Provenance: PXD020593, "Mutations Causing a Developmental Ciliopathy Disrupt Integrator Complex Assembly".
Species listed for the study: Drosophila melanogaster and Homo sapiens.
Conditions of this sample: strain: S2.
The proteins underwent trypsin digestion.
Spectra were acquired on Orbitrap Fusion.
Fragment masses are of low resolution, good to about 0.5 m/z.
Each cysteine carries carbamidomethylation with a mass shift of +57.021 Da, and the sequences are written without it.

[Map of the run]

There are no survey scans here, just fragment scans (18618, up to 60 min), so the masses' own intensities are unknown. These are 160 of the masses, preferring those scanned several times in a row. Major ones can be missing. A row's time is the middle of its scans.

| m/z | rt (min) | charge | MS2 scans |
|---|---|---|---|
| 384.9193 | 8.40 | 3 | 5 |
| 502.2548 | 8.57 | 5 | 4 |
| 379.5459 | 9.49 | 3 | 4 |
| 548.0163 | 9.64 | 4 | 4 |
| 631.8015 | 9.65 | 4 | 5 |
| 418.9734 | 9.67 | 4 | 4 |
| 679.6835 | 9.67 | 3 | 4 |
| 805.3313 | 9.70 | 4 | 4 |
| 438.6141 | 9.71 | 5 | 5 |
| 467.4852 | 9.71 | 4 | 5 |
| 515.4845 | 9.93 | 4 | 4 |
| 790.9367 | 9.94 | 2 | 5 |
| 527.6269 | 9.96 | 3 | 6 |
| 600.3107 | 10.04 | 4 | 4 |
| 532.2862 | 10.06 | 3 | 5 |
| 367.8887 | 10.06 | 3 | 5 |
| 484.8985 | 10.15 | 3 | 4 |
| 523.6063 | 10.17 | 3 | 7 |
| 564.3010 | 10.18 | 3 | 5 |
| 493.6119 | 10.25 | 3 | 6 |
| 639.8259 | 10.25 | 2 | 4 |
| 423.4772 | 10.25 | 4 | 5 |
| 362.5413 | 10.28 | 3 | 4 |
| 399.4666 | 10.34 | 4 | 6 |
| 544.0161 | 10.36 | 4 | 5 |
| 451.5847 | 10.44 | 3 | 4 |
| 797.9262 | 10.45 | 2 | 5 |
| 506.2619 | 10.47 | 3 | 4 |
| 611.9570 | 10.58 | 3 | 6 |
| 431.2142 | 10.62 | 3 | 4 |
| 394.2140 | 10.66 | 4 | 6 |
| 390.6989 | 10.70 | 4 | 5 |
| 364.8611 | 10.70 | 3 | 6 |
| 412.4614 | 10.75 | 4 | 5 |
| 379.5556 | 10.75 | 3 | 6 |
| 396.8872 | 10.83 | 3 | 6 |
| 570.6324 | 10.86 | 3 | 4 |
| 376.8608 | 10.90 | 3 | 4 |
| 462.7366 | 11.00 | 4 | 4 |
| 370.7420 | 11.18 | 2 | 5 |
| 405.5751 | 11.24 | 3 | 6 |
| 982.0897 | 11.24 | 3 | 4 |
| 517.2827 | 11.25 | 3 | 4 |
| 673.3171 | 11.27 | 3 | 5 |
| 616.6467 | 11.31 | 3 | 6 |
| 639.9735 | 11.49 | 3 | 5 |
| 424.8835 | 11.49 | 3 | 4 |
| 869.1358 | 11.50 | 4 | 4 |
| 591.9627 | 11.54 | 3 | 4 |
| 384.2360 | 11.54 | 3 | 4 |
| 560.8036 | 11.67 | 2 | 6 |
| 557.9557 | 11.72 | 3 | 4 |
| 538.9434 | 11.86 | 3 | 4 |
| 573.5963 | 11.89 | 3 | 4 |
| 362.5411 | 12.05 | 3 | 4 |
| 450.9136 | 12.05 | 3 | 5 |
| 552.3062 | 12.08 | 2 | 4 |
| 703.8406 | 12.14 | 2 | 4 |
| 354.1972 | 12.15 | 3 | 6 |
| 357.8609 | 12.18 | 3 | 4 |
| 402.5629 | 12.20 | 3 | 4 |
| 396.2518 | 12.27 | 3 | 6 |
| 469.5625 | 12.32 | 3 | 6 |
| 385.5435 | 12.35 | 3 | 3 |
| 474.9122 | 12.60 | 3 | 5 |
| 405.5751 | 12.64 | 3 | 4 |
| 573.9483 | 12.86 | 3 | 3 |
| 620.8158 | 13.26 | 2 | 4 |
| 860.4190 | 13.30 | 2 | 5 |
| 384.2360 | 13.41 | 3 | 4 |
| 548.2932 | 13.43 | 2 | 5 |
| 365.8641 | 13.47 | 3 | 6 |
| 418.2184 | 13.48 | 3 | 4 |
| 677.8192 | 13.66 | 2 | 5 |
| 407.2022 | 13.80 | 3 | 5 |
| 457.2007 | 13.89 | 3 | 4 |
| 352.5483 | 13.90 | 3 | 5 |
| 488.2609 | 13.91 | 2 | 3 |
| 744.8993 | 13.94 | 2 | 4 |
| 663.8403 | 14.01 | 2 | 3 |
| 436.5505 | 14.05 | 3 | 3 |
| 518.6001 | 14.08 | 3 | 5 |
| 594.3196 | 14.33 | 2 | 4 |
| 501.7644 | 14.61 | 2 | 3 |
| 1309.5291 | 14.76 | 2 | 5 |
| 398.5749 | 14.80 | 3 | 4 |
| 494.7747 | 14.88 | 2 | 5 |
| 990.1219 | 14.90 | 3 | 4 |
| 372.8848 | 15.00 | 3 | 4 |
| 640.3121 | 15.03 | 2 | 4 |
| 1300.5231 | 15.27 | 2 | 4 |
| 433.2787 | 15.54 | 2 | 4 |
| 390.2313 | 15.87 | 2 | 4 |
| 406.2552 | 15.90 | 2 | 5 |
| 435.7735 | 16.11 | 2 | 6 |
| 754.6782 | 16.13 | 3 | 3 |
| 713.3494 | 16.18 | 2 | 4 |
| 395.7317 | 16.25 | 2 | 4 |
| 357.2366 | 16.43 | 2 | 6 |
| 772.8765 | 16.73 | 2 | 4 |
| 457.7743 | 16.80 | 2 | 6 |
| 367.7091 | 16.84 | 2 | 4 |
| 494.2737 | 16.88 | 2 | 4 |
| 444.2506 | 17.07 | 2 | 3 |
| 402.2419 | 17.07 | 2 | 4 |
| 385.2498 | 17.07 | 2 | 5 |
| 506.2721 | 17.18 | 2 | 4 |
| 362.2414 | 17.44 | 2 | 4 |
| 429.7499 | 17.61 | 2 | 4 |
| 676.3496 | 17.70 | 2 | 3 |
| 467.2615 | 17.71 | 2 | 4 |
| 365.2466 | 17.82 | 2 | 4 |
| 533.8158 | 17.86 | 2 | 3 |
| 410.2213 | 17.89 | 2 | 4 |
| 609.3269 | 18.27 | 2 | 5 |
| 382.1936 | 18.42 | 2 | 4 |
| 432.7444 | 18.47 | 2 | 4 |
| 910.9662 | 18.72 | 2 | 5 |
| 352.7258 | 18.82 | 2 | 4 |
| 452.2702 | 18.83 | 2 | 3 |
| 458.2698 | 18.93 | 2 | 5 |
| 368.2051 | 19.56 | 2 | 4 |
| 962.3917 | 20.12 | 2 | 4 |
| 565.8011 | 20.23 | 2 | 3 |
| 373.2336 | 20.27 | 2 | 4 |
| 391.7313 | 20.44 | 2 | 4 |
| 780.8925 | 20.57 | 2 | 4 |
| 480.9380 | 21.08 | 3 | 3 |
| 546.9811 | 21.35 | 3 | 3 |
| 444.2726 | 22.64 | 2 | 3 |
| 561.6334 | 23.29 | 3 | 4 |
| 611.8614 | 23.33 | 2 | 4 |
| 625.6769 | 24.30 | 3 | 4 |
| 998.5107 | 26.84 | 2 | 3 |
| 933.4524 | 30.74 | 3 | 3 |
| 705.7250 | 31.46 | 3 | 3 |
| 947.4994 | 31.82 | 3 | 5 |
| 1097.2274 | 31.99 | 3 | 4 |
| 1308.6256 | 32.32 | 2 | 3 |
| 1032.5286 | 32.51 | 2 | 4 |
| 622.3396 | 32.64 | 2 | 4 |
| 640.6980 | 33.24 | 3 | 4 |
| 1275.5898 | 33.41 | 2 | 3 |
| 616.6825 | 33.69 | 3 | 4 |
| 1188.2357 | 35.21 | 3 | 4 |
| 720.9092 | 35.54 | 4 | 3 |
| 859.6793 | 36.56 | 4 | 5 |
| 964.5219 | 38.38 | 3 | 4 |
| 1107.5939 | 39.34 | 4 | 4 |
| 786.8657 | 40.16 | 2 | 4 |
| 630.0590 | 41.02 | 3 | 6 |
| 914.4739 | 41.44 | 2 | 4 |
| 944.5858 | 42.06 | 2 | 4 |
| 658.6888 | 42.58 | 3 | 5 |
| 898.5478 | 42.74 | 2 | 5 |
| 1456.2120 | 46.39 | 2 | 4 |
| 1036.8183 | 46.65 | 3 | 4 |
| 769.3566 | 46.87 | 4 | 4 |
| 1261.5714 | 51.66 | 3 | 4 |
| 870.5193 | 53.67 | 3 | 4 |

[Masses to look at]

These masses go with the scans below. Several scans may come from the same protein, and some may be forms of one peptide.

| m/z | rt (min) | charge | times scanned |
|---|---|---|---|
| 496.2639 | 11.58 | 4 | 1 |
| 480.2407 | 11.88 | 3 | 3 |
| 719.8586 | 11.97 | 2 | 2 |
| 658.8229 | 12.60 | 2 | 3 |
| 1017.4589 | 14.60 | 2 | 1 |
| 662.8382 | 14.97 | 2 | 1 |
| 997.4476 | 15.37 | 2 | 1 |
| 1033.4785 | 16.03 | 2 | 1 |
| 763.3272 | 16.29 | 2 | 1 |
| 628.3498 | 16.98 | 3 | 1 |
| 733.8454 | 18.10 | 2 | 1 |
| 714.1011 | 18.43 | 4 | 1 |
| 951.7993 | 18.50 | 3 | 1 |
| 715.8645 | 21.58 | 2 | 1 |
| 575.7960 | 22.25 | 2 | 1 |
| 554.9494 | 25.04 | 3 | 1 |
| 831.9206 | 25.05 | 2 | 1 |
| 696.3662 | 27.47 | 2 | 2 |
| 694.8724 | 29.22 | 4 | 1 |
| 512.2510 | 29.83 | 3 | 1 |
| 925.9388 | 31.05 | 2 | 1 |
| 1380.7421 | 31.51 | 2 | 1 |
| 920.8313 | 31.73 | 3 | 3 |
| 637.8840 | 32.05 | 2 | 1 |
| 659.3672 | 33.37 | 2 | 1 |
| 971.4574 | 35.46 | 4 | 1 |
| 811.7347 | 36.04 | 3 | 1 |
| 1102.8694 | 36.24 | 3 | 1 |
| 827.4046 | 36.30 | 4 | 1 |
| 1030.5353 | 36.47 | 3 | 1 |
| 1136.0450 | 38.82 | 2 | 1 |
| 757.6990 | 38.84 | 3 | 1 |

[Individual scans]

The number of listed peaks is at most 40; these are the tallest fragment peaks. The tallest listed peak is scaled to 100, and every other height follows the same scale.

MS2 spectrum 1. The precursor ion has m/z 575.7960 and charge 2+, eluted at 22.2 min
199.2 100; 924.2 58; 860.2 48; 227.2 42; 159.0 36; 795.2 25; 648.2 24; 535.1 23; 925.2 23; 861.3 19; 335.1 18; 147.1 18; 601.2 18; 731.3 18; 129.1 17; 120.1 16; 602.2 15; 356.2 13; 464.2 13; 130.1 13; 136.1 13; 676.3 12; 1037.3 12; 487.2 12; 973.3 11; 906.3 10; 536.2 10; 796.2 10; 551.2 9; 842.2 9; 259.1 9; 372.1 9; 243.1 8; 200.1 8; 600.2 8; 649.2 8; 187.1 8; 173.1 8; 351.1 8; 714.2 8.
Annotated peaks: y1-H2O (129.1), y1 (147.1), a2 (199.2), b2 (227.2), y3 (335.1), b3 (356.2), y4 (464.2), y5 (535.1), y5 isotope (536.2), y6 (648.2), y6 isotope (649.2), y7 (795.2), y7 isotope (796.2), y8-H2O (906.3), y8 (924.2), y8 isotope (925.2), y9 (1037.3)
Assignment: LLEM(+15.99)LAEGMK, 98%
Source protein: Integrator complex subunit 10 (IntS10, Q9VZM7)

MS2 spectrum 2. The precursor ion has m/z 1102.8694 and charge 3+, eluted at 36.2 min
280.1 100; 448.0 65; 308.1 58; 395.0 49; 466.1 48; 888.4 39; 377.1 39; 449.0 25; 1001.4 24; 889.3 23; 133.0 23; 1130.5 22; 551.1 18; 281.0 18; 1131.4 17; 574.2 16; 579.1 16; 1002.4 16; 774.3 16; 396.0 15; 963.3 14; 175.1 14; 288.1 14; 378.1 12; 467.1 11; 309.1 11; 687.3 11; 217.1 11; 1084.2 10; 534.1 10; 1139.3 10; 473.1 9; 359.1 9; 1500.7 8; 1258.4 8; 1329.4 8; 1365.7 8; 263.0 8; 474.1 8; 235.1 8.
Annotated peaks: a1 (133.0), y1 (175.1), a2 (280.1), y2 (288.1), b2 (308.1), y3 (359.1), b3-H2O (377.1), b3-H2O isotope (378.1), b3 (395.0), b3 isotope (396.0), b4-H2O (448.0), b4-H2O isotope (449.0), b4 (466.1), b4 isotope (467.1), y4 (473.1), a5 (551.1), y5 (574.2), b5 (579.1), y6 (687.3), y7 (774.3), y8 (888.4), y8 isotope (889.3), y16++ (963.3), y9 (1001.4), y9 isotope (1002.4), y18++ (1084.2), y10 (1130.5), y10 isotope (1131.4), y22++ (1329.4), y26++ (1500.7)
Assignment: CFSAIATNFQNQHTELWQEINSLTNALR, 99%
Source protein: Integrator complex subunit 10 (IntS10, Q9VZM7)

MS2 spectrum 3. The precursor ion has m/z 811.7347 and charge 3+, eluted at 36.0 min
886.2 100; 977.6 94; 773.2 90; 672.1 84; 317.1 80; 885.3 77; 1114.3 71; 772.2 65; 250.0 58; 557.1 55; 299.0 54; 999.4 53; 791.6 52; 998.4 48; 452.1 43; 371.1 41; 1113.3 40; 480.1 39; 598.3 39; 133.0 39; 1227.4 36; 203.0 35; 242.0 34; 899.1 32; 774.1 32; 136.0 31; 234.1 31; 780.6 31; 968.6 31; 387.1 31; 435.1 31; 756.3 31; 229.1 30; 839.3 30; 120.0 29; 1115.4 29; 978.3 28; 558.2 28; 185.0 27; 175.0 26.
Annotated peaks: Y immonium (136.0), a2 (175.0), b2-H2O (185.0), b2 (203.0), y2 (234.1), b3 (317.1), y3 (371.1), b4 (480.1), y5 (557.1), y14++ (756.3), y7 (772.2), y15++ (791.6), y16-NH3++ or y16-H2O++ (839.3), y8 (885.3), y19++ (977.6), y9 (998.4), y10 (1113.3)
Assignment: DSNYGTTIANGLLDILTNGEHSK, 99%
Source protein: Bromodomain containing 7/9 (Brd7-9, Q9VLX2)

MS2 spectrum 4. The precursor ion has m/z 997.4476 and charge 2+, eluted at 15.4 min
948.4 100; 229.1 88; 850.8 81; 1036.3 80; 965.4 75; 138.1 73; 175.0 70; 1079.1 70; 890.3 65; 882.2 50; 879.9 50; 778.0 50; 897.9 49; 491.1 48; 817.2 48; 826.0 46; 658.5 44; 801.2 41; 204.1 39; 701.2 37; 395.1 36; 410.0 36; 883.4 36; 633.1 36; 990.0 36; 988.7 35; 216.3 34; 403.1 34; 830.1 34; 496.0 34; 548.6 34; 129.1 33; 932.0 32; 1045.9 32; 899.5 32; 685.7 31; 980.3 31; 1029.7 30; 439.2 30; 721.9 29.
Annotated peaks: y1 (175.0), b2 (229.1), y3 (403.1), y13++ (778.0), y15++ (883.4), y7-H2O (890.3), y8 (965.4), prec-H2O++ (988.7), b9 (1029.7), y9 (1036.3)
Assignment: NNNPLNYQAGNNYNNNR, 99%
Source protein: RNA helicase (mahe, Q9W3M7)

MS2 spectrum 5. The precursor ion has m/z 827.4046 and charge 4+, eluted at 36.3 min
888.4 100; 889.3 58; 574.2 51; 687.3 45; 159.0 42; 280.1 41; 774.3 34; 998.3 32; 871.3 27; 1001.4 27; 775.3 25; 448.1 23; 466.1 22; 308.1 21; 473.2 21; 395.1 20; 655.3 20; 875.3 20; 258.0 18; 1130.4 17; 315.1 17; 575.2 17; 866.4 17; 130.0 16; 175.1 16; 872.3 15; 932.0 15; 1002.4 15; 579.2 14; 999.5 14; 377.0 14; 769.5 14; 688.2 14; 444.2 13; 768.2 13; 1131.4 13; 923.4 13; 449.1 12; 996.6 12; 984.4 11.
The same neutral mass as scan 2, in a different charge state and at about the same time. The peaks in common include that scan's y1, y4, y5, y6, y7, y8, y9 and y10.
Annotated peaks: W immonium (159.0), y1 (175.1), a2 (280.1), b2 (308.1), b3-H2O (377.0), b3 (395.1), b4-H2O (448.1), b4 (466.1), y4 (473.2), y5 (574.2), y5 isotope (575.2), b5 (579.2), y6 (687.3), y6 isotope (688.2), y7 (774.3), b15-H2O++ (866.4), y8-NH3 (871.3), y8-NH3 isotope (872.3), b15++ (875.3), y8 (888.4), y8 isotope (889.3), b16-NH3++ or b16-H2O++ (923.4), b16++ (932.0), y9-NH3 or a9 (984.4), y9 (1001.4), y9 isotope (1002.4), y10 (1130.4), y10 isotope (1131.4)
Assignment: CFSAIATNFQNQHTELWQEINSLTNALR, 99%
Source protein: Integrator complex subunit 10 (IntS10, Q9VZM7)

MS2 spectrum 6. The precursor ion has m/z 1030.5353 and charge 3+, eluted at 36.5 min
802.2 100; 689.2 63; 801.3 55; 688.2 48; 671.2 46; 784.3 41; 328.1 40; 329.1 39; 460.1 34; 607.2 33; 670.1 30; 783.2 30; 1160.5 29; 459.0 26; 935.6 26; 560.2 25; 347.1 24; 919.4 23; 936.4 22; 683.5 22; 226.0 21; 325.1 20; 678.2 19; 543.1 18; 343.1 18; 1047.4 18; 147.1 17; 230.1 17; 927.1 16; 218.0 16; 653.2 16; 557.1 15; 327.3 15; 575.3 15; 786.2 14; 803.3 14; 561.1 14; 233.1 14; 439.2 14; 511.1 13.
Annotated peaks: y1 (147.1), y2 (218.0), a3 (230.1), y3 (347.1), y4 (460.1), b6-NH3 (543.1), b6 (560.2), b11++ (575.3), y5 (607.2), y6 (678.2), y8 (919.4), y16++ (935.6), y9 (1047.4), y10 (1160.5)
Assignment: GSLTNSNFTLNAPQVEQQLQQLAFIEAK, 90%
Source protein: Mediator of RNA polymerase II transcription subunit 24 (MED24, Q9VSF2)

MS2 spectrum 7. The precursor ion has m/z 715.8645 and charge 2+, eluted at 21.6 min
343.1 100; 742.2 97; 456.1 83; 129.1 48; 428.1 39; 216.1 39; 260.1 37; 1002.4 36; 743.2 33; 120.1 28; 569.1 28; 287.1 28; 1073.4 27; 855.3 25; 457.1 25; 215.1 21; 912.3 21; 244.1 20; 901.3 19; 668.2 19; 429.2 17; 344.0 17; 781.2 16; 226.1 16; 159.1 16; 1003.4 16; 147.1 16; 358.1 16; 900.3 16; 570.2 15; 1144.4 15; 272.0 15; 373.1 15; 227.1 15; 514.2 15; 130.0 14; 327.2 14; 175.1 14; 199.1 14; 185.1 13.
Annotated peaks: F immonium (120.1), y1 (175.1), b2-NH3 (199.1), b2 (216.1), b3 (287.1), b4 (358.1), y7++ (428.1), y4-NH3 (514.2), y6 (742.2), y6 isotope (743.2), y7 (855.3), b9 (900.3), y8 (1002.4), y8 isotope (1003.4), y9 (1073.4), y10 (1144.4)
Assignment: SQAAAFLPNPQMR, 99%
Source protein: Protein suppressor 2 of zeste (Su(z)2, P25172)

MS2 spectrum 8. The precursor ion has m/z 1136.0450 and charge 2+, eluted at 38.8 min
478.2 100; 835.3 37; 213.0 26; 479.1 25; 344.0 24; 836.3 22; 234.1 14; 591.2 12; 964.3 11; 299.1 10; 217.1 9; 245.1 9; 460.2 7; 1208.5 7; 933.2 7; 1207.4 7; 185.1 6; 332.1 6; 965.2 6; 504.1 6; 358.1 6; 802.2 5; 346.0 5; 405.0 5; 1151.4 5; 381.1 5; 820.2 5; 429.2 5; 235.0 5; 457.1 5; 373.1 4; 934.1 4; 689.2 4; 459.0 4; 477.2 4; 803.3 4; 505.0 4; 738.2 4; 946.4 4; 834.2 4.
Annotated peaks: a2 (185.1), b2 (213.0), y2 (234.1), b3 (344.0), y3 (381.1), a4 (429.2), b4 (457.1), y4-H2O (460.2), y4 (478.2), y4 isotope (479.1), y5 (591.2), y6 (738.2), b7 (802.2), y7 (835.3), y7 isotope (836.3), b8 (933.2), b8 isotope (934.1), y8-H2O (946.4), y8 (964.3), y8 isotope (965.2), y10 (1207.4)
Assignment: VLMICGQMMGWEPFLPFSK, 99%
Source protein: Integrator complex subunit 10 (IntS10, Q9VZM7)

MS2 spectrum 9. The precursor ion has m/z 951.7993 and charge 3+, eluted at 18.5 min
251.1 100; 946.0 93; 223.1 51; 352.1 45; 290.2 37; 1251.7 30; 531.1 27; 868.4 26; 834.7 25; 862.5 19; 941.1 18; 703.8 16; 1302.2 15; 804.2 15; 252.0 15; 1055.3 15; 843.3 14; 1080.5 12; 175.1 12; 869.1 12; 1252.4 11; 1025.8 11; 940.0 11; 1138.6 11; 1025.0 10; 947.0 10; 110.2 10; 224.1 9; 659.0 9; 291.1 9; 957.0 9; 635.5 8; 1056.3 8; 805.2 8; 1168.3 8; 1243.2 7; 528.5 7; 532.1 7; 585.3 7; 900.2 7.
Annotated peaks: y1 (175.1), a2 (223.1), b2 (251.1), b3 (352.1), y4 (531.1), y4 isotope (532.1), y11++ (635.5), b11++ (659.0), y12++ (703.8), y7 (804.2), b14++ or y14++ (843.3), y22+++ (868.4), y8 (941.1), prec-H2O+++ (946.0), b16++ or y16++ (957.0), y17++ (1025.0), b17++ (1025.8), y9 (1055.3), y19++ (1138.6), y10 (1168.3), y21++ (1251.7), y11-NH3 (1252.4), y22++ (1302.2)
Assignment: HLTPEVQHNIFMHTINHSADNLER, 99%
Source protein: Integrator complex subunit 10 (IntS10, Q9VZM7)

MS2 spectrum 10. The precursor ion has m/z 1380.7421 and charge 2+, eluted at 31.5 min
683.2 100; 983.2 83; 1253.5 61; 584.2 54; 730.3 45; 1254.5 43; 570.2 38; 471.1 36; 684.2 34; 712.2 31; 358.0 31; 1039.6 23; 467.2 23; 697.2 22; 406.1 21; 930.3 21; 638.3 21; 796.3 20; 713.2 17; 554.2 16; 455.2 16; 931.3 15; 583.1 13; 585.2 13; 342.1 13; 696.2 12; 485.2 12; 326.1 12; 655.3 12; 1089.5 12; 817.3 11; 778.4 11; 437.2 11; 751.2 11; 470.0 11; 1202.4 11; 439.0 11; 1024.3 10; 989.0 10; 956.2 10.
Annotated peaks: b3 (326.1), y3 (406.1), b4-H2O (437.2), b4 (455.2), b5 (584.2), b5 isotope (585.2), a6 (655.3), b6 (683.2), b6 isotope (684.2), y6-H2O (712.2), y6 (730.3), b7-H2O (778.4), b7 (796.3), y7 (817.3), y8 (930.3), y8 isotope (931.3), y17++ (983.2), y18++ (1039.6), y19++ (1089.5), y11 (1253.5), y11 isotope (1254.5)
Assignment: ILVEEVLPMIQNKPPELSPNLACR, 90%
Source protein: Integrator complex subunit 10 (IntS10, Q9VZM7)

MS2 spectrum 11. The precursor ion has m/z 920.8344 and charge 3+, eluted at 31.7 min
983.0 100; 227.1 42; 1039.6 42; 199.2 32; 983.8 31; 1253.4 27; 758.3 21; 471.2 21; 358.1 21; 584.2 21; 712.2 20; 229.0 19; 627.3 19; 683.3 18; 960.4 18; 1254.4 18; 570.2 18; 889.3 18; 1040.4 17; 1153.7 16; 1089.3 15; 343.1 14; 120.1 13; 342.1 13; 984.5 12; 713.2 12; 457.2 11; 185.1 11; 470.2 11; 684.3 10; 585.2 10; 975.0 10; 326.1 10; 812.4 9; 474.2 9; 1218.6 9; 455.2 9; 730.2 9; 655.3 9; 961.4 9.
Same neutral mass as scan 10, in a different charge state and at about the same time. The peaks in common include that scan's b4, b5, b6, y6, y11, y17++, y18++ and y19++.
Annotated peaks: a2 (199.2), b2 (227.1), b3 (326.1), b4 (455.2), b5 (584.2), b5 isotope (585.2), y11++ (627.3), a6 (655.3), b6 (683.3), b6 isotope (684.3), y6-H2O (712.2), y6-H2O isotope (713.2), y6 (730.2), y14++ or y21+++ (812.4), y17++ (983.0), y18++ (1039.6), y19++ (1089.3), y20++ (1153.7), y21++ (1218.6), y11 (1253.4), y11 isotope (1254.4)
Assignment: ILVEEVLPMIQNKPPELSPNLACR, 90%
Source protein: Integrator complex subunit 10 (IntS10, Q9VZM7)

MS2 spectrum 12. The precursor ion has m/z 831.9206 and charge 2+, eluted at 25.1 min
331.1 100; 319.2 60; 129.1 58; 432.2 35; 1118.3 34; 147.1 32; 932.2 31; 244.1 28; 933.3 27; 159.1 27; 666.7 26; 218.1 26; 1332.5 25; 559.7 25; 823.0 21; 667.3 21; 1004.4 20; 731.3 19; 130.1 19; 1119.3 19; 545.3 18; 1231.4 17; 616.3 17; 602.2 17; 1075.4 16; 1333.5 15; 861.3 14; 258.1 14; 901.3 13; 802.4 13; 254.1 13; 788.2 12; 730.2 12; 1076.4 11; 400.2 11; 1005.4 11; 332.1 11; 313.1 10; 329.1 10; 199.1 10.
Annotated peaks: y1-H2O (129.1), y1 (147.1), W immonium (159.1), b2-NH3 (199.1), y2 (218.1), b3-H2O (313.1), y3 (319.2), b3 (331.1), a4 (400.2), y4 (432.2), y5 (545.3), b10++ (559.7), b11++ (616.3), y12++ (666.7), b7 (730.2), y6 (731.3), y7 (802.4), prec-H2O++ (823.0), b8 (861.3), b9 (932.2), y9 (1004.4), y9 isotope (1005.4), y10 (1075.4), y10 isotope (1076.4), b10 (1118.3), b10 isotope (1119.3), b11 (1231.4), y12 (1332.5), y12 isotope (1333.5)
Assignment: KSDPCAAMAWIITAK, 99%
Source protein: Integrator complex subunit 10 (IntS10, Q9VZM7)

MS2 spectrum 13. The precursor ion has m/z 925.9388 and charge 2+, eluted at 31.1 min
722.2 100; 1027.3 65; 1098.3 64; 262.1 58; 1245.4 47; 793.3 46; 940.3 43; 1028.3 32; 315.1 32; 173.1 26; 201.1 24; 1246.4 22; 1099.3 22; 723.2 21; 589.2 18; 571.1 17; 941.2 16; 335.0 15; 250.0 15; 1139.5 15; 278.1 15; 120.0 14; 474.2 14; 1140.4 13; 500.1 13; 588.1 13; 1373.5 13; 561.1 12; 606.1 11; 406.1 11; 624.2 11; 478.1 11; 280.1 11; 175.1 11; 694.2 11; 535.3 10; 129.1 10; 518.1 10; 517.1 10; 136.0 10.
Annotated peaks: F immonium (120.0), Y immonium (136.0), a2 (173.1), y1 (175.1), b2 (201.1), y2 (262.1), b3 (315.1), b4 (478.1), b5-H2O (517.1), b5-NH3 (518.1), b5 (535.3), b6-H2O (588.1), b6-NH3 (589.2), b6 (606.1), y6 (722.2), y6 isotope (723.2), y7 (793.3), y8 (940.3), y8 isotope (941.2), y9 (1027.3), y9 isotope (1028.3), y10 (1098.3), y10 isotope (1099.3), y11 (1245.4), y11 isotope (1246.4), y13 (1373.5)
Assignment: SLNYGAFASFAPTFDSR, 99%
Source protein: Bromodomain containing 7/9 (Brd7-9, Q9VLX2)

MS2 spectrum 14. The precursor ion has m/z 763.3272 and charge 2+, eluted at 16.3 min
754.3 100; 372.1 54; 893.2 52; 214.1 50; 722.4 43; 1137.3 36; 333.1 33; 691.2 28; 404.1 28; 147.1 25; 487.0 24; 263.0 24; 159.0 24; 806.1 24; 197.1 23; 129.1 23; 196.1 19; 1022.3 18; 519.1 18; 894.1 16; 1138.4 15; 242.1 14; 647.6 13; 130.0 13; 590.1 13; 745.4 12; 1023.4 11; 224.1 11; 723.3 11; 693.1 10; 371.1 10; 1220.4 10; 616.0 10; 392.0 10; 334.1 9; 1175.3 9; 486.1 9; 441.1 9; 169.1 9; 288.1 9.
Annotated peaks: y1 (147.1), W immonium (159.0), a2 (214.1), b2 (242.1), y2 (333.1), b3-H2O (371.1), b3-NH3 (372.1), y3 (404.1), b4-H2O (486.1), b4-NH3 (487.0), y4 (519.1), y5 (590.1), b5-NH3 (616.0), y6 (691.2), prec-H2O++ (754.3), y7 (806.1), y8 (893.2), y8 isotope (894.1), y9 (1022.3), y9 isotope (1023.4), y10 (1137.3), y10 isotope (1138.4), b11-H2O (1175.3)
Assignment: QIM(+15.99)DESDTADAWK, 99%
Source protein: Integrator complex subunit 10 (IntS10, Q9VZM7)

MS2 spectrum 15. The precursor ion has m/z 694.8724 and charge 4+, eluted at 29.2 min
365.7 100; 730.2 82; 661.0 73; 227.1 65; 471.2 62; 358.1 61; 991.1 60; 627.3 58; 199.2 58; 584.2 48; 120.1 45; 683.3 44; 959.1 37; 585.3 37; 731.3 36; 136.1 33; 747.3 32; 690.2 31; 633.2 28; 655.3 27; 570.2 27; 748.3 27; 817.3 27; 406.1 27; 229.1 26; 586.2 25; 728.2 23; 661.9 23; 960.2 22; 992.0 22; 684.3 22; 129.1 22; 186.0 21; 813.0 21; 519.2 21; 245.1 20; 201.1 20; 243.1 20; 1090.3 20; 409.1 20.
Compared with scan 11, this peptide measures about 15.98 Da heavier. The peaks in common include that scan's b2, b5, b6, y6 and y11++. Shifted by that mass, divided by the ion's charge: scan 11's y17++ to 991.1.
Annotated peaks: a2 (199.2), b2 (227.1), y6++ (365.7), y3 (406.1), y7++ (409.1), y4 (519.2), b5 (584.2), y11++ (627.3), y5 (633.2), y17+++ (661.0), b6 (683.3), b6 isotope (684.3), prec-H2O++++ (690.2), y6 (730.2), y6 isotope (731.3), y7 (817.3), y17++ (991.1)
Assignment: ILVEEVLPM(+15.99)IQNKPPELSPNLACR, 90%
Source protein: Integrator complex subunit 10 (IntS10, Q9VZM7)

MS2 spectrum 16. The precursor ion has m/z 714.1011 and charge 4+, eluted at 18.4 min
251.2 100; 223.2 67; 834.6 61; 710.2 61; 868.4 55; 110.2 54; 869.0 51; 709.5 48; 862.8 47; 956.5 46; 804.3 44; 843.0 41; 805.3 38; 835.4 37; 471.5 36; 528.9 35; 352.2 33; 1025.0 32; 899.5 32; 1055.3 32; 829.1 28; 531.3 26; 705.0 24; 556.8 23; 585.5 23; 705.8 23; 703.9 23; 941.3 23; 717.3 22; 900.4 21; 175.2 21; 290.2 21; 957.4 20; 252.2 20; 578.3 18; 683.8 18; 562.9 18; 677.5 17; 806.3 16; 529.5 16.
Same neutral mass as scan 9, in a different charge state and at about the same time. Recurring here: that scan's y1, y4, y7, y8, y9, y12++, y17++ and y22+++.
Annotated peaks: H immonium (110.2), y1 (175.2), a2 (223.2), b2 (251.2), b3 (352.2), y8++ or b8++ (471.5), b9++ or b13+++ (528.9), y4 (531.3), b14+++ (562.9), b5 (578.3), b10++ (585.5), b6 (677.5), y17+++ (683.8), y12++ (703.9), prec-H2O++++ (709.5), y6 (717.3), y7 (804.3), y14++ (843.0), y22+++ (868.4), y15++ (899.5), y8 (941.3), y16++ (956.5), y17++ (1025.0), y9 (1055.3)
Assignment: HLTPEVQHNIFMHTINHSADNLER, 99%
Source protein: Integrator complex subunit 10 (IntS10, Q9VZM7)

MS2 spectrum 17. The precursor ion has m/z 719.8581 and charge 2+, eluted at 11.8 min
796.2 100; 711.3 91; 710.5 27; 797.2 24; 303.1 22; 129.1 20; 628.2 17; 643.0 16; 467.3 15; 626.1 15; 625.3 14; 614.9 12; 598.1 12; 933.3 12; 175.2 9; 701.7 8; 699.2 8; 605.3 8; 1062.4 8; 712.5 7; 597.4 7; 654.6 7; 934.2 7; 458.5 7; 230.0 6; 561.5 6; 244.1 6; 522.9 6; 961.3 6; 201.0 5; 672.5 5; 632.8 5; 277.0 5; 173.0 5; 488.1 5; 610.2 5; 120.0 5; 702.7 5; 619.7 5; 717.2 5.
Annotated peaks: F immonium (120.0), y1 (175.2), b2 (230.0), y2 (303.1), y8++ (467.3), b4-H2O (488.1), y10++ (605.3), y5-H2O (610.2), b5-H2O (625.3), b5-NH3 (626.1), y5 (628.2), b11++ (632.8), b5 (643.0), y6 (699.2), y7 (796.2), y7 isotope (797.2), y8 (933.3), y8 isotope (934.2), y9 (1062.4)
Assignment: QTFEHPAPVEQR, 99%
Source protein: ORF1 (sORF, Q8I7Q4)

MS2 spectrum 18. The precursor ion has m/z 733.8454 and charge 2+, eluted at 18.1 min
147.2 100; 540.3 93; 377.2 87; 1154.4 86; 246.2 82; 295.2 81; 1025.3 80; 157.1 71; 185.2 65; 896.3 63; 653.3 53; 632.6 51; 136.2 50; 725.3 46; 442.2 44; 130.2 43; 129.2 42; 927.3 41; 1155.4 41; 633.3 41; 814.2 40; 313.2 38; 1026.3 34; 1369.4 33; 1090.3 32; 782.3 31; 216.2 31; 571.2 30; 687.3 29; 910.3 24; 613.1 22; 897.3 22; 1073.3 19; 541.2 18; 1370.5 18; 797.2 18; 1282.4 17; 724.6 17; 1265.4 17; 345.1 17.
Annotated peaks: y1-H2O (129.2), Y immonium (136.2), y1 (147.2), a2 (157.1), b2 (185.2), y2 (246.2), b3-H2O (295.2), b3 (313.2), y3 (377.2), b4 (442.2), y4 (540.3), y4 isotope (541.2), b5 (571.2), y5 (653.3), prec-H2O++ (724.6), y6 (782.3), b7-NH3 (797.2), b7 (814.2), y7 (896.3), y7 isotope (897.3), b8-NH3 (910.3), b8 (927.3), y8 (1025.3), y8 isotope (1026.3), b9-NH3 (1073.3), b9 (1090.3), y9 (1154.4), y9 isotope (1155.4), y10-NH3 (1265.4), y10 (1282.4), y11 (1369.4), y11 isotope (1370.5)
Assignment: PSQEENELYMVK, 99%
Source protein: Integrator complex subunit 10 (IntS10, Q9VZM7)

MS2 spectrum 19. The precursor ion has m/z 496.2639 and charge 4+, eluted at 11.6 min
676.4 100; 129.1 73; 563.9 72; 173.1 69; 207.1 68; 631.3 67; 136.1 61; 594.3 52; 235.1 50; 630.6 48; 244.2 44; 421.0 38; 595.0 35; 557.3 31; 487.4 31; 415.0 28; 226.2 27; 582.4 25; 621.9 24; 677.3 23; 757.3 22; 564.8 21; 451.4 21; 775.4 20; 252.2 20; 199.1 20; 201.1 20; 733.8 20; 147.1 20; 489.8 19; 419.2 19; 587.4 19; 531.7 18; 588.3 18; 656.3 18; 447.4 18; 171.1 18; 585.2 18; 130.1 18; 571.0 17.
Annotated peaks: y1-H2O (129.1), Y immonium (136.1), y1 (147.1), a2 (207.1), y2-H2O (226.2), b2 (235.1), y2 (244.2), b4-H2O or y13-H2O+++ (415.0), y13+++ (421.0), b10-H2O++ or y10-H2O++ (487.4), y11++ (531.7), y6 (557.3), y12++ (582.4), y13-H2O++ (621.9), y13++ (631.3), y7 (656.3), y8 (757.3), y16++ (775.4)
Assignment: AYTPSTTPTAPHTVAGGKPK, 99%
Source protein: Protein suppressor 2 of zeste (Su(z)2, P25172)

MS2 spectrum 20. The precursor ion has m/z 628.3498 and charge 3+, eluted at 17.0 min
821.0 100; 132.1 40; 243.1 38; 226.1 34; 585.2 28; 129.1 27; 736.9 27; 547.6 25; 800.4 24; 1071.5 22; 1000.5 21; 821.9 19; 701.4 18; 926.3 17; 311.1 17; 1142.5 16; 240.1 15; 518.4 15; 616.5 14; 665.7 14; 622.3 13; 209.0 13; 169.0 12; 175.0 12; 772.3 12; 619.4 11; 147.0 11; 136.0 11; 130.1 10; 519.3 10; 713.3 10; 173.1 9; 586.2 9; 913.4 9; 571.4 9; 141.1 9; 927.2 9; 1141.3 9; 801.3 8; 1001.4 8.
Annotated peaks: y1 (175.0), b2 (243.1), y17+++ (547.6), y5 (585.2), y5 isotope (586.2), y13++ (665.7), y14++ (701.4), y6 (713.3), y15++ (736.9), y16++ (772.3), y7 (800.4), y7 isotope (801.3), y17++ (821.0), y8 (913.4), y9 (1000.5), y9 isotope (1001.4), y10 (1071.5), y11 (1142.5)
Assignment: NQPAAASTAASISKPLTVR, 99%
Source protein: Protein suppressor 2 of zeste (Su(z)2, P25172)

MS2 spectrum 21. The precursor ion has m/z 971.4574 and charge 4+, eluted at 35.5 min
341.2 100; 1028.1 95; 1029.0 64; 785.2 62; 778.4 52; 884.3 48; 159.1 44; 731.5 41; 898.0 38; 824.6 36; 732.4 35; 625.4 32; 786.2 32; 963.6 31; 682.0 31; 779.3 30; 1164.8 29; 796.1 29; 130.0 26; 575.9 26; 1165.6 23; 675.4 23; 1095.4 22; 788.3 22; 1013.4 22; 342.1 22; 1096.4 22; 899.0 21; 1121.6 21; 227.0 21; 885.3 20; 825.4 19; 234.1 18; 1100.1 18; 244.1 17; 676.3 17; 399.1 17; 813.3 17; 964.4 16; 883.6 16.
Annotated peaks: y1-NH3 (130.0), W immonium (159.1), y2-NH3 (227.0), y2 (244.1), y3 (341.2), b10++ (575.9), b11++ (625.4), b12++ (682.0), b13++ (731.5), y15++ (778.4), y7 (785.2), y7 isotope (786.2), b14++ (796.1), b7 (813.3), b15++ (824.6), y8 (884.3), y8 isotope (885.3), b16++ (898.0), b17++ (963.6), y9 or b9 (1013.4), b18++ (1028.1), b20++ (1164.8)
Assignment: LRIEDADVTHVLVEGFMEWSPEGDGSEVPSMEPPK, 99%
Source protein: Integrator complex subunit 10 (IntS10, Q9VZM7)

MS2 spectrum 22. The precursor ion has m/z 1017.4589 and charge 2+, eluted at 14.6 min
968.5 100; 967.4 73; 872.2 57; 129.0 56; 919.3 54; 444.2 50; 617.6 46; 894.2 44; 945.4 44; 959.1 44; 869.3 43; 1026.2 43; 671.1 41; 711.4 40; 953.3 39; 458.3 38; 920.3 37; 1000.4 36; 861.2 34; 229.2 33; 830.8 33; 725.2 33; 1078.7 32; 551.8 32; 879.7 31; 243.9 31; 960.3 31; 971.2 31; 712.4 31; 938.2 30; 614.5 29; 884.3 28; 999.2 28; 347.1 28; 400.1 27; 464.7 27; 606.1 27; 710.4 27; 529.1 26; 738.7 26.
Annotated peaks: y1-H2O (129.0), b2 (229.2), y3 (347.1), y4 (444.2), b4 (458.3), y8 (872.2)
Assignment: LDQTSSDSQISPSDEPAEK, 90%
Source protein: GAS2-like protein pickled eggs (pigs, Q9W3Y4)

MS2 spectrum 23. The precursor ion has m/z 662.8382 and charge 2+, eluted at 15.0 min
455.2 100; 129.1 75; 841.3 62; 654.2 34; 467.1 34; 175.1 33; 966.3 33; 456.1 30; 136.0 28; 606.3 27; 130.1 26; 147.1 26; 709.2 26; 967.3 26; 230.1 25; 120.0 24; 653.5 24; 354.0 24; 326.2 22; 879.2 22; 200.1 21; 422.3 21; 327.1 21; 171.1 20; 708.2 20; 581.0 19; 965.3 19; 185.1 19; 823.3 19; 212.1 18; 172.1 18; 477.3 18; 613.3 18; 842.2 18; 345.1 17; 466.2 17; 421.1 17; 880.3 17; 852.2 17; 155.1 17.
Annotated peaks: y1-H2O (129.1), y1 (147.1), b2 (200.1), b4-NH3 (354.0), y8++ (421.1), y4 (455.2), y4 isotope (456.1), b5-H2O (466.2), b5-NH3 (467.1), y6 (613.3), prec-H2O++ (654.2), y8-H2O (823.3), y8 (841.3), y8 isotope (842.2)
Assignment: QAGNLPMSAPPNK, 99%
Source protein: Polycomb group protein Psc (Psc, P35820)

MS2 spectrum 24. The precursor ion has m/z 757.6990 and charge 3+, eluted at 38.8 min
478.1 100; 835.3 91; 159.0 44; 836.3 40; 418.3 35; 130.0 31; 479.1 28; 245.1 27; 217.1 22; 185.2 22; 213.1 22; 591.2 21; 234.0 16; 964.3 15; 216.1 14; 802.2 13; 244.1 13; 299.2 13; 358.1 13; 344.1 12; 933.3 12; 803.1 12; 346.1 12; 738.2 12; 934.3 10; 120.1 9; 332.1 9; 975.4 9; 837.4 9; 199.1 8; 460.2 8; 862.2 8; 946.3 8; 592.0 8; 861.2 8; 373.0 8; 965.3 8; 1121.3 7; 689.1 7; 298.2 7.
The same neutral mass as scan 8, in a different charge state and at about the same time. The peaks in common include scan 8's b3, b7, b8, y2, y4, y5, y6 and y7.
Annotated peaks: F immonium (120.1), y1-NH3 (130.0), W immonium (159.0), b2 (213.1), y2-H2O (216.1), y2-NH3 (217.1), y2 (234.0), b3 (344.1), y7++ (418.3), y4-H2O (460.2), y4 (478.1), y4 isotope (479.1), y5 (591.2), y5 isotope (592.0), y6 (738.2), b7 (802.2), y7 (835.3), y7 isotope (836.3), b8 (933.3), y8 or y16++ (964.3), b10 (1121.3)
Assignment: VLMICGQMMGWEPFLPFSK, 99%
Source protein: Integrator complex subunit 10 (IntS10, Q9VZM7)

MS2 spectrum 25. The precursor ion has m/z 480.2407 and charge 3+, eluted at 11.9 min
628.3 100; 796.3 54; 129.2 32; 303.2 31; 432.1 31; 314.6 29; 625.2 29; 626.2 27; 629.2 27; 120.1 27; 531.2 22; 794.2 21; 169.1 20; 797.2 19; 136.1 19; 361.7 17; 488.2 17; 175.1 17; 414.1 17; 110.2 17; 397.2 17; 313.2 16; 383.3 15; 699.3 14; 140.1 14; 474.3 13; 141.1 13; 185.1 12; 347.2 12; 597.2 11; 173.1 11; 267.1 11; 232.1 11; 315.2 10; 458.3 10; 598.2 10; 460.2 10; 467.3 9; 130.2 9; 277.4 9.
Same neutral mass as scan 17, at another charge and at about the same time. The peaks in common include that scan's y1, y2, y5, y6, y7 and y8++.
Annotated peaks: F immonium (120.1), y1 (175.1), y2 (303.2), y5++ (314.6), b6-H2O++ (361.7), b7-H2O++ (397.2), y3-H2O (414.1), y3 (432.1), y8-H2O++ (458.3), y8++ (467.3), prec-H2O+++ (474.3), b4-H2O (488.2), y4 (531.2), b5-H2O (625.2), y5 (628.3), y5 isotope (629.2), y6 (699.3), y7 (796.3), y7 isotope (797.2)
Assignment: QTFEHPAPVEQR, 99%
Source protein: ORF1 (sORF, Q8I7Q4)

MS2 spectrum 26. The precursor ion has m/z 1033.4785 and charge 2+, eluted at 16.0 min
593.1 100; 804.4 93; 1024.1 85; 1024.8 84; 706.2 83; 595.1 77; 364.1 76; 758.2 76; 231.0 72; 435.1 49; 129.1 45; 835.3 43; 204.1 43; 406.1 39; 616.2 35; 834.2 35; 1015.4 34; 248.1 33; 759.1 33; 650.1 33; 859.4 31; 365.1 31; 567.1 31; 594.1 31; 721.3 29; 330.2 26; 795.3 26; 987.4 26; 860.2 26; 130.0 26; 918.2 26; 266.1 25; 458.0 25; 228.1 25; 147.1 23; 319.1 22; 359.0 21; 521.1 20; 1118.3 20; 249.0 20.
Annotated peaks: y1-H2O (129.1), y1 (147.1), y2 (204.1), b2 (231.0), b3 (330.2), y3 (364.1), y4 (435.1), b4 (458.0), y6 (593.1), y6 isotope (594.1), b5 (595.1), b11++ (616.2), y7 (706.2), b6 (758.2), b6 isotope (759.1), y8 (835.3), y17++ (918.2), prec-H2O++ (1024.1), b10 (1118.3)
Assignment: TEVQHYSGTN(+0.98)IELGTACGK, 90%
Source protein: Large ribosomal subunit protein eL30 (B5RIJ9)

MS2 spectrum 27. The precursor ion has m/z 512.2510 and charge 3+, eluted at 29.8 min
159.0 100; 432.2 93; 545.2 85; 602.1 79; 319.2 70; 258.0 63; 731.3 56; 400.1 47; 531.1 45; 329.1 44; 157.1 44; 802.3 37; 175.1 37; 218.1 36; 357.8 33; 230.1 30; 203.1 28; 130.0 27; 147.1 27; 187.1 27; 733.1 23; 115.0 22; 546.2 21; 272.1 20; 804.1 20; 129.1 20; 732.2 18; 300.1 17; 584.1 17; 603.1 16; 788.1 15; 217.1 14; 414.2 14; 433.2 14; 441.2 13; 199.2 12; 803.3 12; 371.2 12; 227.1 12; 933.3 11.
Against scan 12, this peptide measures about 128.10 Da lighter. Shared peaks include that scan's y1, y2, y3, y4, y5, y6 and y7. Moved by the same mass: that scan's b3 to 203.1 (b2 here), b7 to 602.1 (b6 here), b8 to 733.1 (b7 here), b9 to 804.1 (b8 here).
Annotated peaks: y1-H2O (129.1), y1-NH3 (130.0), y1 (147.1), W immonium (159.0), a2 (175.1), b2 (203.1), y2 (218.1), a3 (272.1), b3 (300.1), y3 (319.2), y4-H2O (414.2), y4 (432.2), y4 isotope (433.2), b5 (531.1), y5 (545.2), y5 isotope (546.2), b6-H2O (584.1), b6 (602.1), b6 isotope (603.1), y6 (731.3), y6 isotope (732.2), b7 (733.1), y7 (802.3), y7 isotope (803.3), b8 (804.1), y8 (933.3)
Assignment: SDPCAAMAWIITAK, 99%
Source protein: Integrator complex subunit 10 (IntS10, Q9VZM7)

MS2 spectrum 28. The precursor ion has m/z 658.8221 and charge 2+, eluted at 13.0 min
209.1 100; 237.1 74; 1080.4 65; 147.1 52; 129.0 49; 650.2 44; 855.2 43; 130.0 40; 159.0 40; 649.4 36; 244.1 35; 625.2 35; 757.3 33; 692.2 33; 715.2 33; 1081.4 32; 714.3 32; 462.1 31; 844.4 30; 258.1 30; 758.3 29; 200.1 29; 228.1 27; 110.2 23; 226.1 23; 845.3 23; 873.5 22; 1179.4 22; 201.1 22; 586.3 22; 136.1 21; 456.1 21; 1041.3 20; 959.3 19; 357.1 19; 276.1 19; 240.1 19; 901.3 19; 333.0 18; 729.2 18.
Annotated peaks: y1-H2O (129.0), Y immonium (136.1), y1 (147.1), W immonium (159.0), a2 (209.1), b2 (237.1), y2-H2O (258.1), y2 (276.1), b3-H2O (333.0), y3 (462.1), y4 (625.2), prec-H2O++ (649.4), b6 (692.2), b7 (855.2), b8 (1041.3), y8 (1080.4), y8 isotope (1081.4), y9 (1179.4)
Assignment: HVNQNVYWEK, 99%
Source protein: Integrator complex subunit 10 (IntS10, Q9VZM7)

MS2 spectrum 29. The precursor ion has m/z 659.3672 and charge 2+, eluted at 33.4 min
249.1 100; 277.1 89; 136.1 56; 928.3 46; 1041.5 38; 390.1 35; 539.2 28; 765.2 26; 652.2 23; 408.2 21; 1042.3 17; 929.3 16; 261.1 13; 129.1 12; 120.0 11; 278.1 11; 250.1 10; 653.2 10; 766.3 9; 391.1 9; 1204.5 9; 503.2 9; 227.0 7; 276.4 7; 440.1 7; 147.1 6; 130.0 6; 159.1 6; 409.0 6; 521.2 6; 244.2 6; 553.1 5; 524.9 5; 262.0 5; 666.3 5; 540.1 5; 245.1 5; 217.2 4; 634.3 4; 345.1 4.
Annotated peaks: F immonium (120.0), y1-H2O (129.1), Y immonium (136.1), y1 (147.1), a2 (249.1), y2 (261.1), b2 (277.1), b3 (390.1), y3 (408.2), y3 isotope (409.0), y4 (539.2), y4 isotope (540.1), b4 (553.1), y5-H2O (634.3), y5 (652.2), y5 isotope (653.2), b5 (666.3), y6 (765.2), y6 isotope (766.3), y7 (928.3), y7 isotope (929.3), y8 (1041.5), y8 isotope (1042.3), y9 (1204.5)
Assignment: IYIYILMFNK, 99%
Source protein: Integrator complex subunit 10 (IntS10, Q9VZM7)

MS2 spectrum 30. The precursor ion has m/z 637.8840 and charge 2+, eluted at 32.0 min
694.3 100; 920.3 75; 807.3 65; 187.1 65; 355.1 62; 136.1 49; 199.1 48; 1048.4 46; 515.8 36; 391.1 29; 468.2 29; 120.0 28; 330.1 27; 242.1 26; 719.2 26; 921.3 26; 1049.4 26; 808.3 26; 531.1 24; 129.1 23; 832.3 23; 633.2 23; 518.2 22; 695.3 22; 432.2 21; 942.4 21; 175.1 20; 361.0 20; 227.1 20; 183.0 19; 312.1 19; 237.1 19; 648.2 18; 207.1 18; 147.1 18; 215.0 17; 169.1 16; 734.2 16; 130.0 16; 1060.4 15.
Annotated peaks: Y immonium (136.1), y1 (175.1), a2 (199.1), b2 (227.1), b3 (355.1), y2 (361.0), y3 (432.2), b4 (468.2), y4 (531.1), y5 (694.3), y5 isotope (695.3), y6 (807.3), y6 isotope (808.3), y7 (920.3), y7 isotope (921.3), y8 (1048.4), y8 isotope (1049.4)
Assignment: ILQLIYVAWR, 99%
Source protein: Mediator of RNA polymerase II transcription subunit 24 (MED24, Q9VSF2)

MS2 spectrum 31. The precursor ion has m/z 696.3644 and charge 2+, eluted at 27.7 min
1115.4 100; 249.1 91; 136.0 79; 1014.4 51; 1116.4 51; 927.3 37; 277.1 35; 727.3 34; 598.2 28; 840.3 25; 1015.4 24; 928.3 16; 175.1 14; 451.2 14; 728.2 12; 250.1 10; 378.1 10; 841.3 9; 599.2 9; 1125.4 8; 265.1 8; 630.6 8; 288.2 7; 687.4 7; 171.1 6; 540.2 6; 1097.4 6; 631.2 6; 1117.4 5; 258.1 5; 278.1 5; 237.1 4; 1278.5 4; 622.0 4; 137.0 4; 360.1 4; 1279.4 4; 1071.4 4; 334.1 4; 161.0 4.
Annotated peaks: Y immonium (136.0), y1 (175.1), a2 (249.1), b2 (277.1), y2 (288.2), b3-H2O (360.1), b3 (378.1), y3 (451.2), y4 (598.2), y4 isotope (599.2), prec-H2O++ (687.4), y5 (727.3), y5 isotope (728.2), y6 (840.3), y6 isotope (841.3), y7 (927.3), y7 isotope (928.3), y8 (1014.4), y8 isotope (1015.4), y9-H2O (1097.4), y9 (1115.4), y9 isotope (1116.4), y10 (1278.5), y10 isotope (1279.4)
Assignment: LYTSSLEFYLR, 99%
Source protein: Integrator complex subunit 10 (IntS10, Q9VZM7)

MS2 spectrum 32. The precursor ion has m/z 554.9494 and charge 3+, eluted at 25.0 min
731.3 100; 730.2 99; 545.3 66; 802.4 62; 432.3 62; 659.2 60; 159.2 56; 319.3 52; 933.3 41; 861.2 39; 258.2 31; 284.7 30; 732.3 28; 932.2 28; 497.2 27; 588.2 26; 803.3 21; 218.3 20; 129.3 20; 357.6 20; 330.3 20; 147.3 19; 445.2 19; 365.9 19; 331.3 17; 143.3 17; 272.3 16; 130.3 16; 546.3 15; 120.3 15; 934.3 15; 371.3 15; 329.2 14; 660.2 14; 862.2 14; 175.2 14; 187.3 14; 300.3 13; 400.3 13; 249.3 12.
The same neutral mass as scan 12, in a different charge state and at about the same time. Recurring here: scan 12's b9, y1, y2, y3, y4, y5, y6 and y7.
Annotated peaks: y1 (147.3), W immonium (159.2), y2 (218.3), y3 (319.3), b6++ (330.3), b7++ (365.9), a4 (400.3), y4 (432.3), y5 (545.3), y5 isotope (546.3), b5 (588.2), b6 (659.2), b6 isotope (660.2), b7 (730.2), y6 (731.3), y6 isotope (732.3), y7 (802.4), y7 isotope (803.3), b8 (861.2), b8 isotope (862.2), b9 (932.2), y8 (933.3), y8 isotope (934.3)
Assignment: KSDPCAAMAWIITAK, 99%
Source protein: Integrator complex subunit 10 (IntS10, Q9VZM7)

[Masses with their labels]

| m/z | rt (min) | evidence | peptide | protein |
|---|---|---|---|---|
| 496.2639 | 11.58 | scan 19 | AYTPSTTPTAPHTVAGGKPK | Su(z)2 |
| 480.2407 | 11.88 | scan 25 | QTFEHPAPVEQR | sORF |
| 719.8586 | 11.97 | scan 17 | QTFEHPAPVEQR | sORF |
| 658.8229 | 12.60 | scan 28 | HVNQNVYWEK | IntS10 |
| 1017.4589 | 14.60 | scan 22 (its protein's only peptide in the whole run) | LDQTSSDSQISPSDEPAEK | pigs (rests on one peptide) |
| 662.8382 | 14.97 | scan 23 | QAGNLPMSAPPNK | Psc |
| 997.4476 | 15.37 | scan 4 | NNNPLNYQAGNNYNNNR | mahe |
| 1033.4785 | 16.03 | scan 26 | TEVQHYSGTN(+0.98)IELGTACGK | Large ribosomal subunit protein eL30 (B5RIJ9) |
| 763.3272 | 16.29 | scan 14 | QIM(+15.99)DESDTADAWK | IntS10 |
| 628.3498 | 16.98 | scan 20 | NQPAAASTAASISKPLTVR | Su(z)2 |
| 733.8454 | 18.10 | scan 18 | PSQEENELYMVK | IntS10 |
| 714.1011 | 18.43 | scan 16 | HLTPEVQHNIFMHTINHSADNLER | IntS10 |
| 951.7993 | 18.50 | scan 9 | HLTPEVQHNIFMHTINHSADNLER | IntS10 |
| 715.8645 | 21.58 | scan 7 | SQAAAFLPNPQMR | Su(z)2 |
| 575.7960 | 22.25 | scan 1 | LLEM(+15.99)LAEGMK | IntS10 |
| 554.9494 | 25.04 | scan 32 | KSDPCAAMAWIITAK | IntS10 |
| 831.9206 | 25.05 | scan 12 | KSDPCAAMAWIITAK | IntS10 |
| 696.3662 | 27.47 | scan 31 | LYTSSLEFYLR | IntS10 |
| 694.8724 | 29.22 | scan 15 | ILVEEVLPM(+15.99)IQNKPPELSPNLACR | IntS10 |
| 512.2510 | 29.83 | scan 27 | SDPCAAMAWIITAK | IntS10 |
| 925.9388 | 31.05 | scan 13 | SLNYGAFASFAPTFDSR | Brd7-9 |
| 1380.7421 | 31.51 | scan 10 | ILVEEVLPMIQNKPPELSPNLACR | IntS10 |
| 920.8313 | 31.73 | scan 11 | ILVEEVLPMIQNKPPELSPNLACR | IntS10 |
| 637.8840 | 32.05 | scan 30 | ILQLIYVAWR | MED24 |
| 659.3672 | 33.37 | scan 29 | IYIYILMFNK | IntS10 |
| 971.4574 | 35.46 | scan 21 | LRIEDADVTHVLVEGFMEWSPEGDGSEVPSMEPPK | IntS10 |
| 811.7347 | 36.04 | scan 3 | DSNYGTTIANGLLDILTNGEHSK | Brd7-9 |
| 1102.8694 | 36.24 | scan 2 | CFSAIATNFQNQHTELWQEINSLTNALR | IntS10 |
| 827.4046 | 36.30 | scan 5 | CFSAIATNFQNQHTELWQEINSLTNALR | IntS10 |
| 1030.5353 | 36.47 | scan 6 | GSLTNSNFTLNAPQVEQQLQQLAFIEAK | MED24 |
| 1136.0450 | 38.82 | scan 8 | VLMICGQMMGWEPFLPFSK | IntS10 |
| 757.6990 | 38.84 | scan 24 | VLMICGQMMGWEPFLPFSK | IntS10 |

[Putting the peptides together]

- Scans 1, 2, 5, 8, 9, 10, 11, 12, 14, 15, 16, 18, 21, 24, 27, 28, 29, 31 and 32: 13 peptides of Integrator complex subunit 10 (IntS10, Q9VZM7). These scans cover residues 2-13, 20-34, 63-90, 108-141, 153-162, 171-218, 223-251 and 287-321 of its 631 residues.
- Scans 3 and 13: 2 peptides of Bromodomain containing 7/9 (Brd7-9, Q9VLX2). These scans cover residues 549-565 and 599-621 of its 861 residues.
- Scans 6 and 30: 2 peptides of Mediator of RNA polymerase II transcription subunit 24 (MED24, Q9VSF2). These scans cover residues 7-16 and 199-226 of its 993 residues.
- Scans 7, 19 and 20: 3 peptides of Protein suppressor 2 of zeste (Su(z)2, P25172). These scans cover residues 654-673, 787-799 and 1205-1223 of its 1368 residues.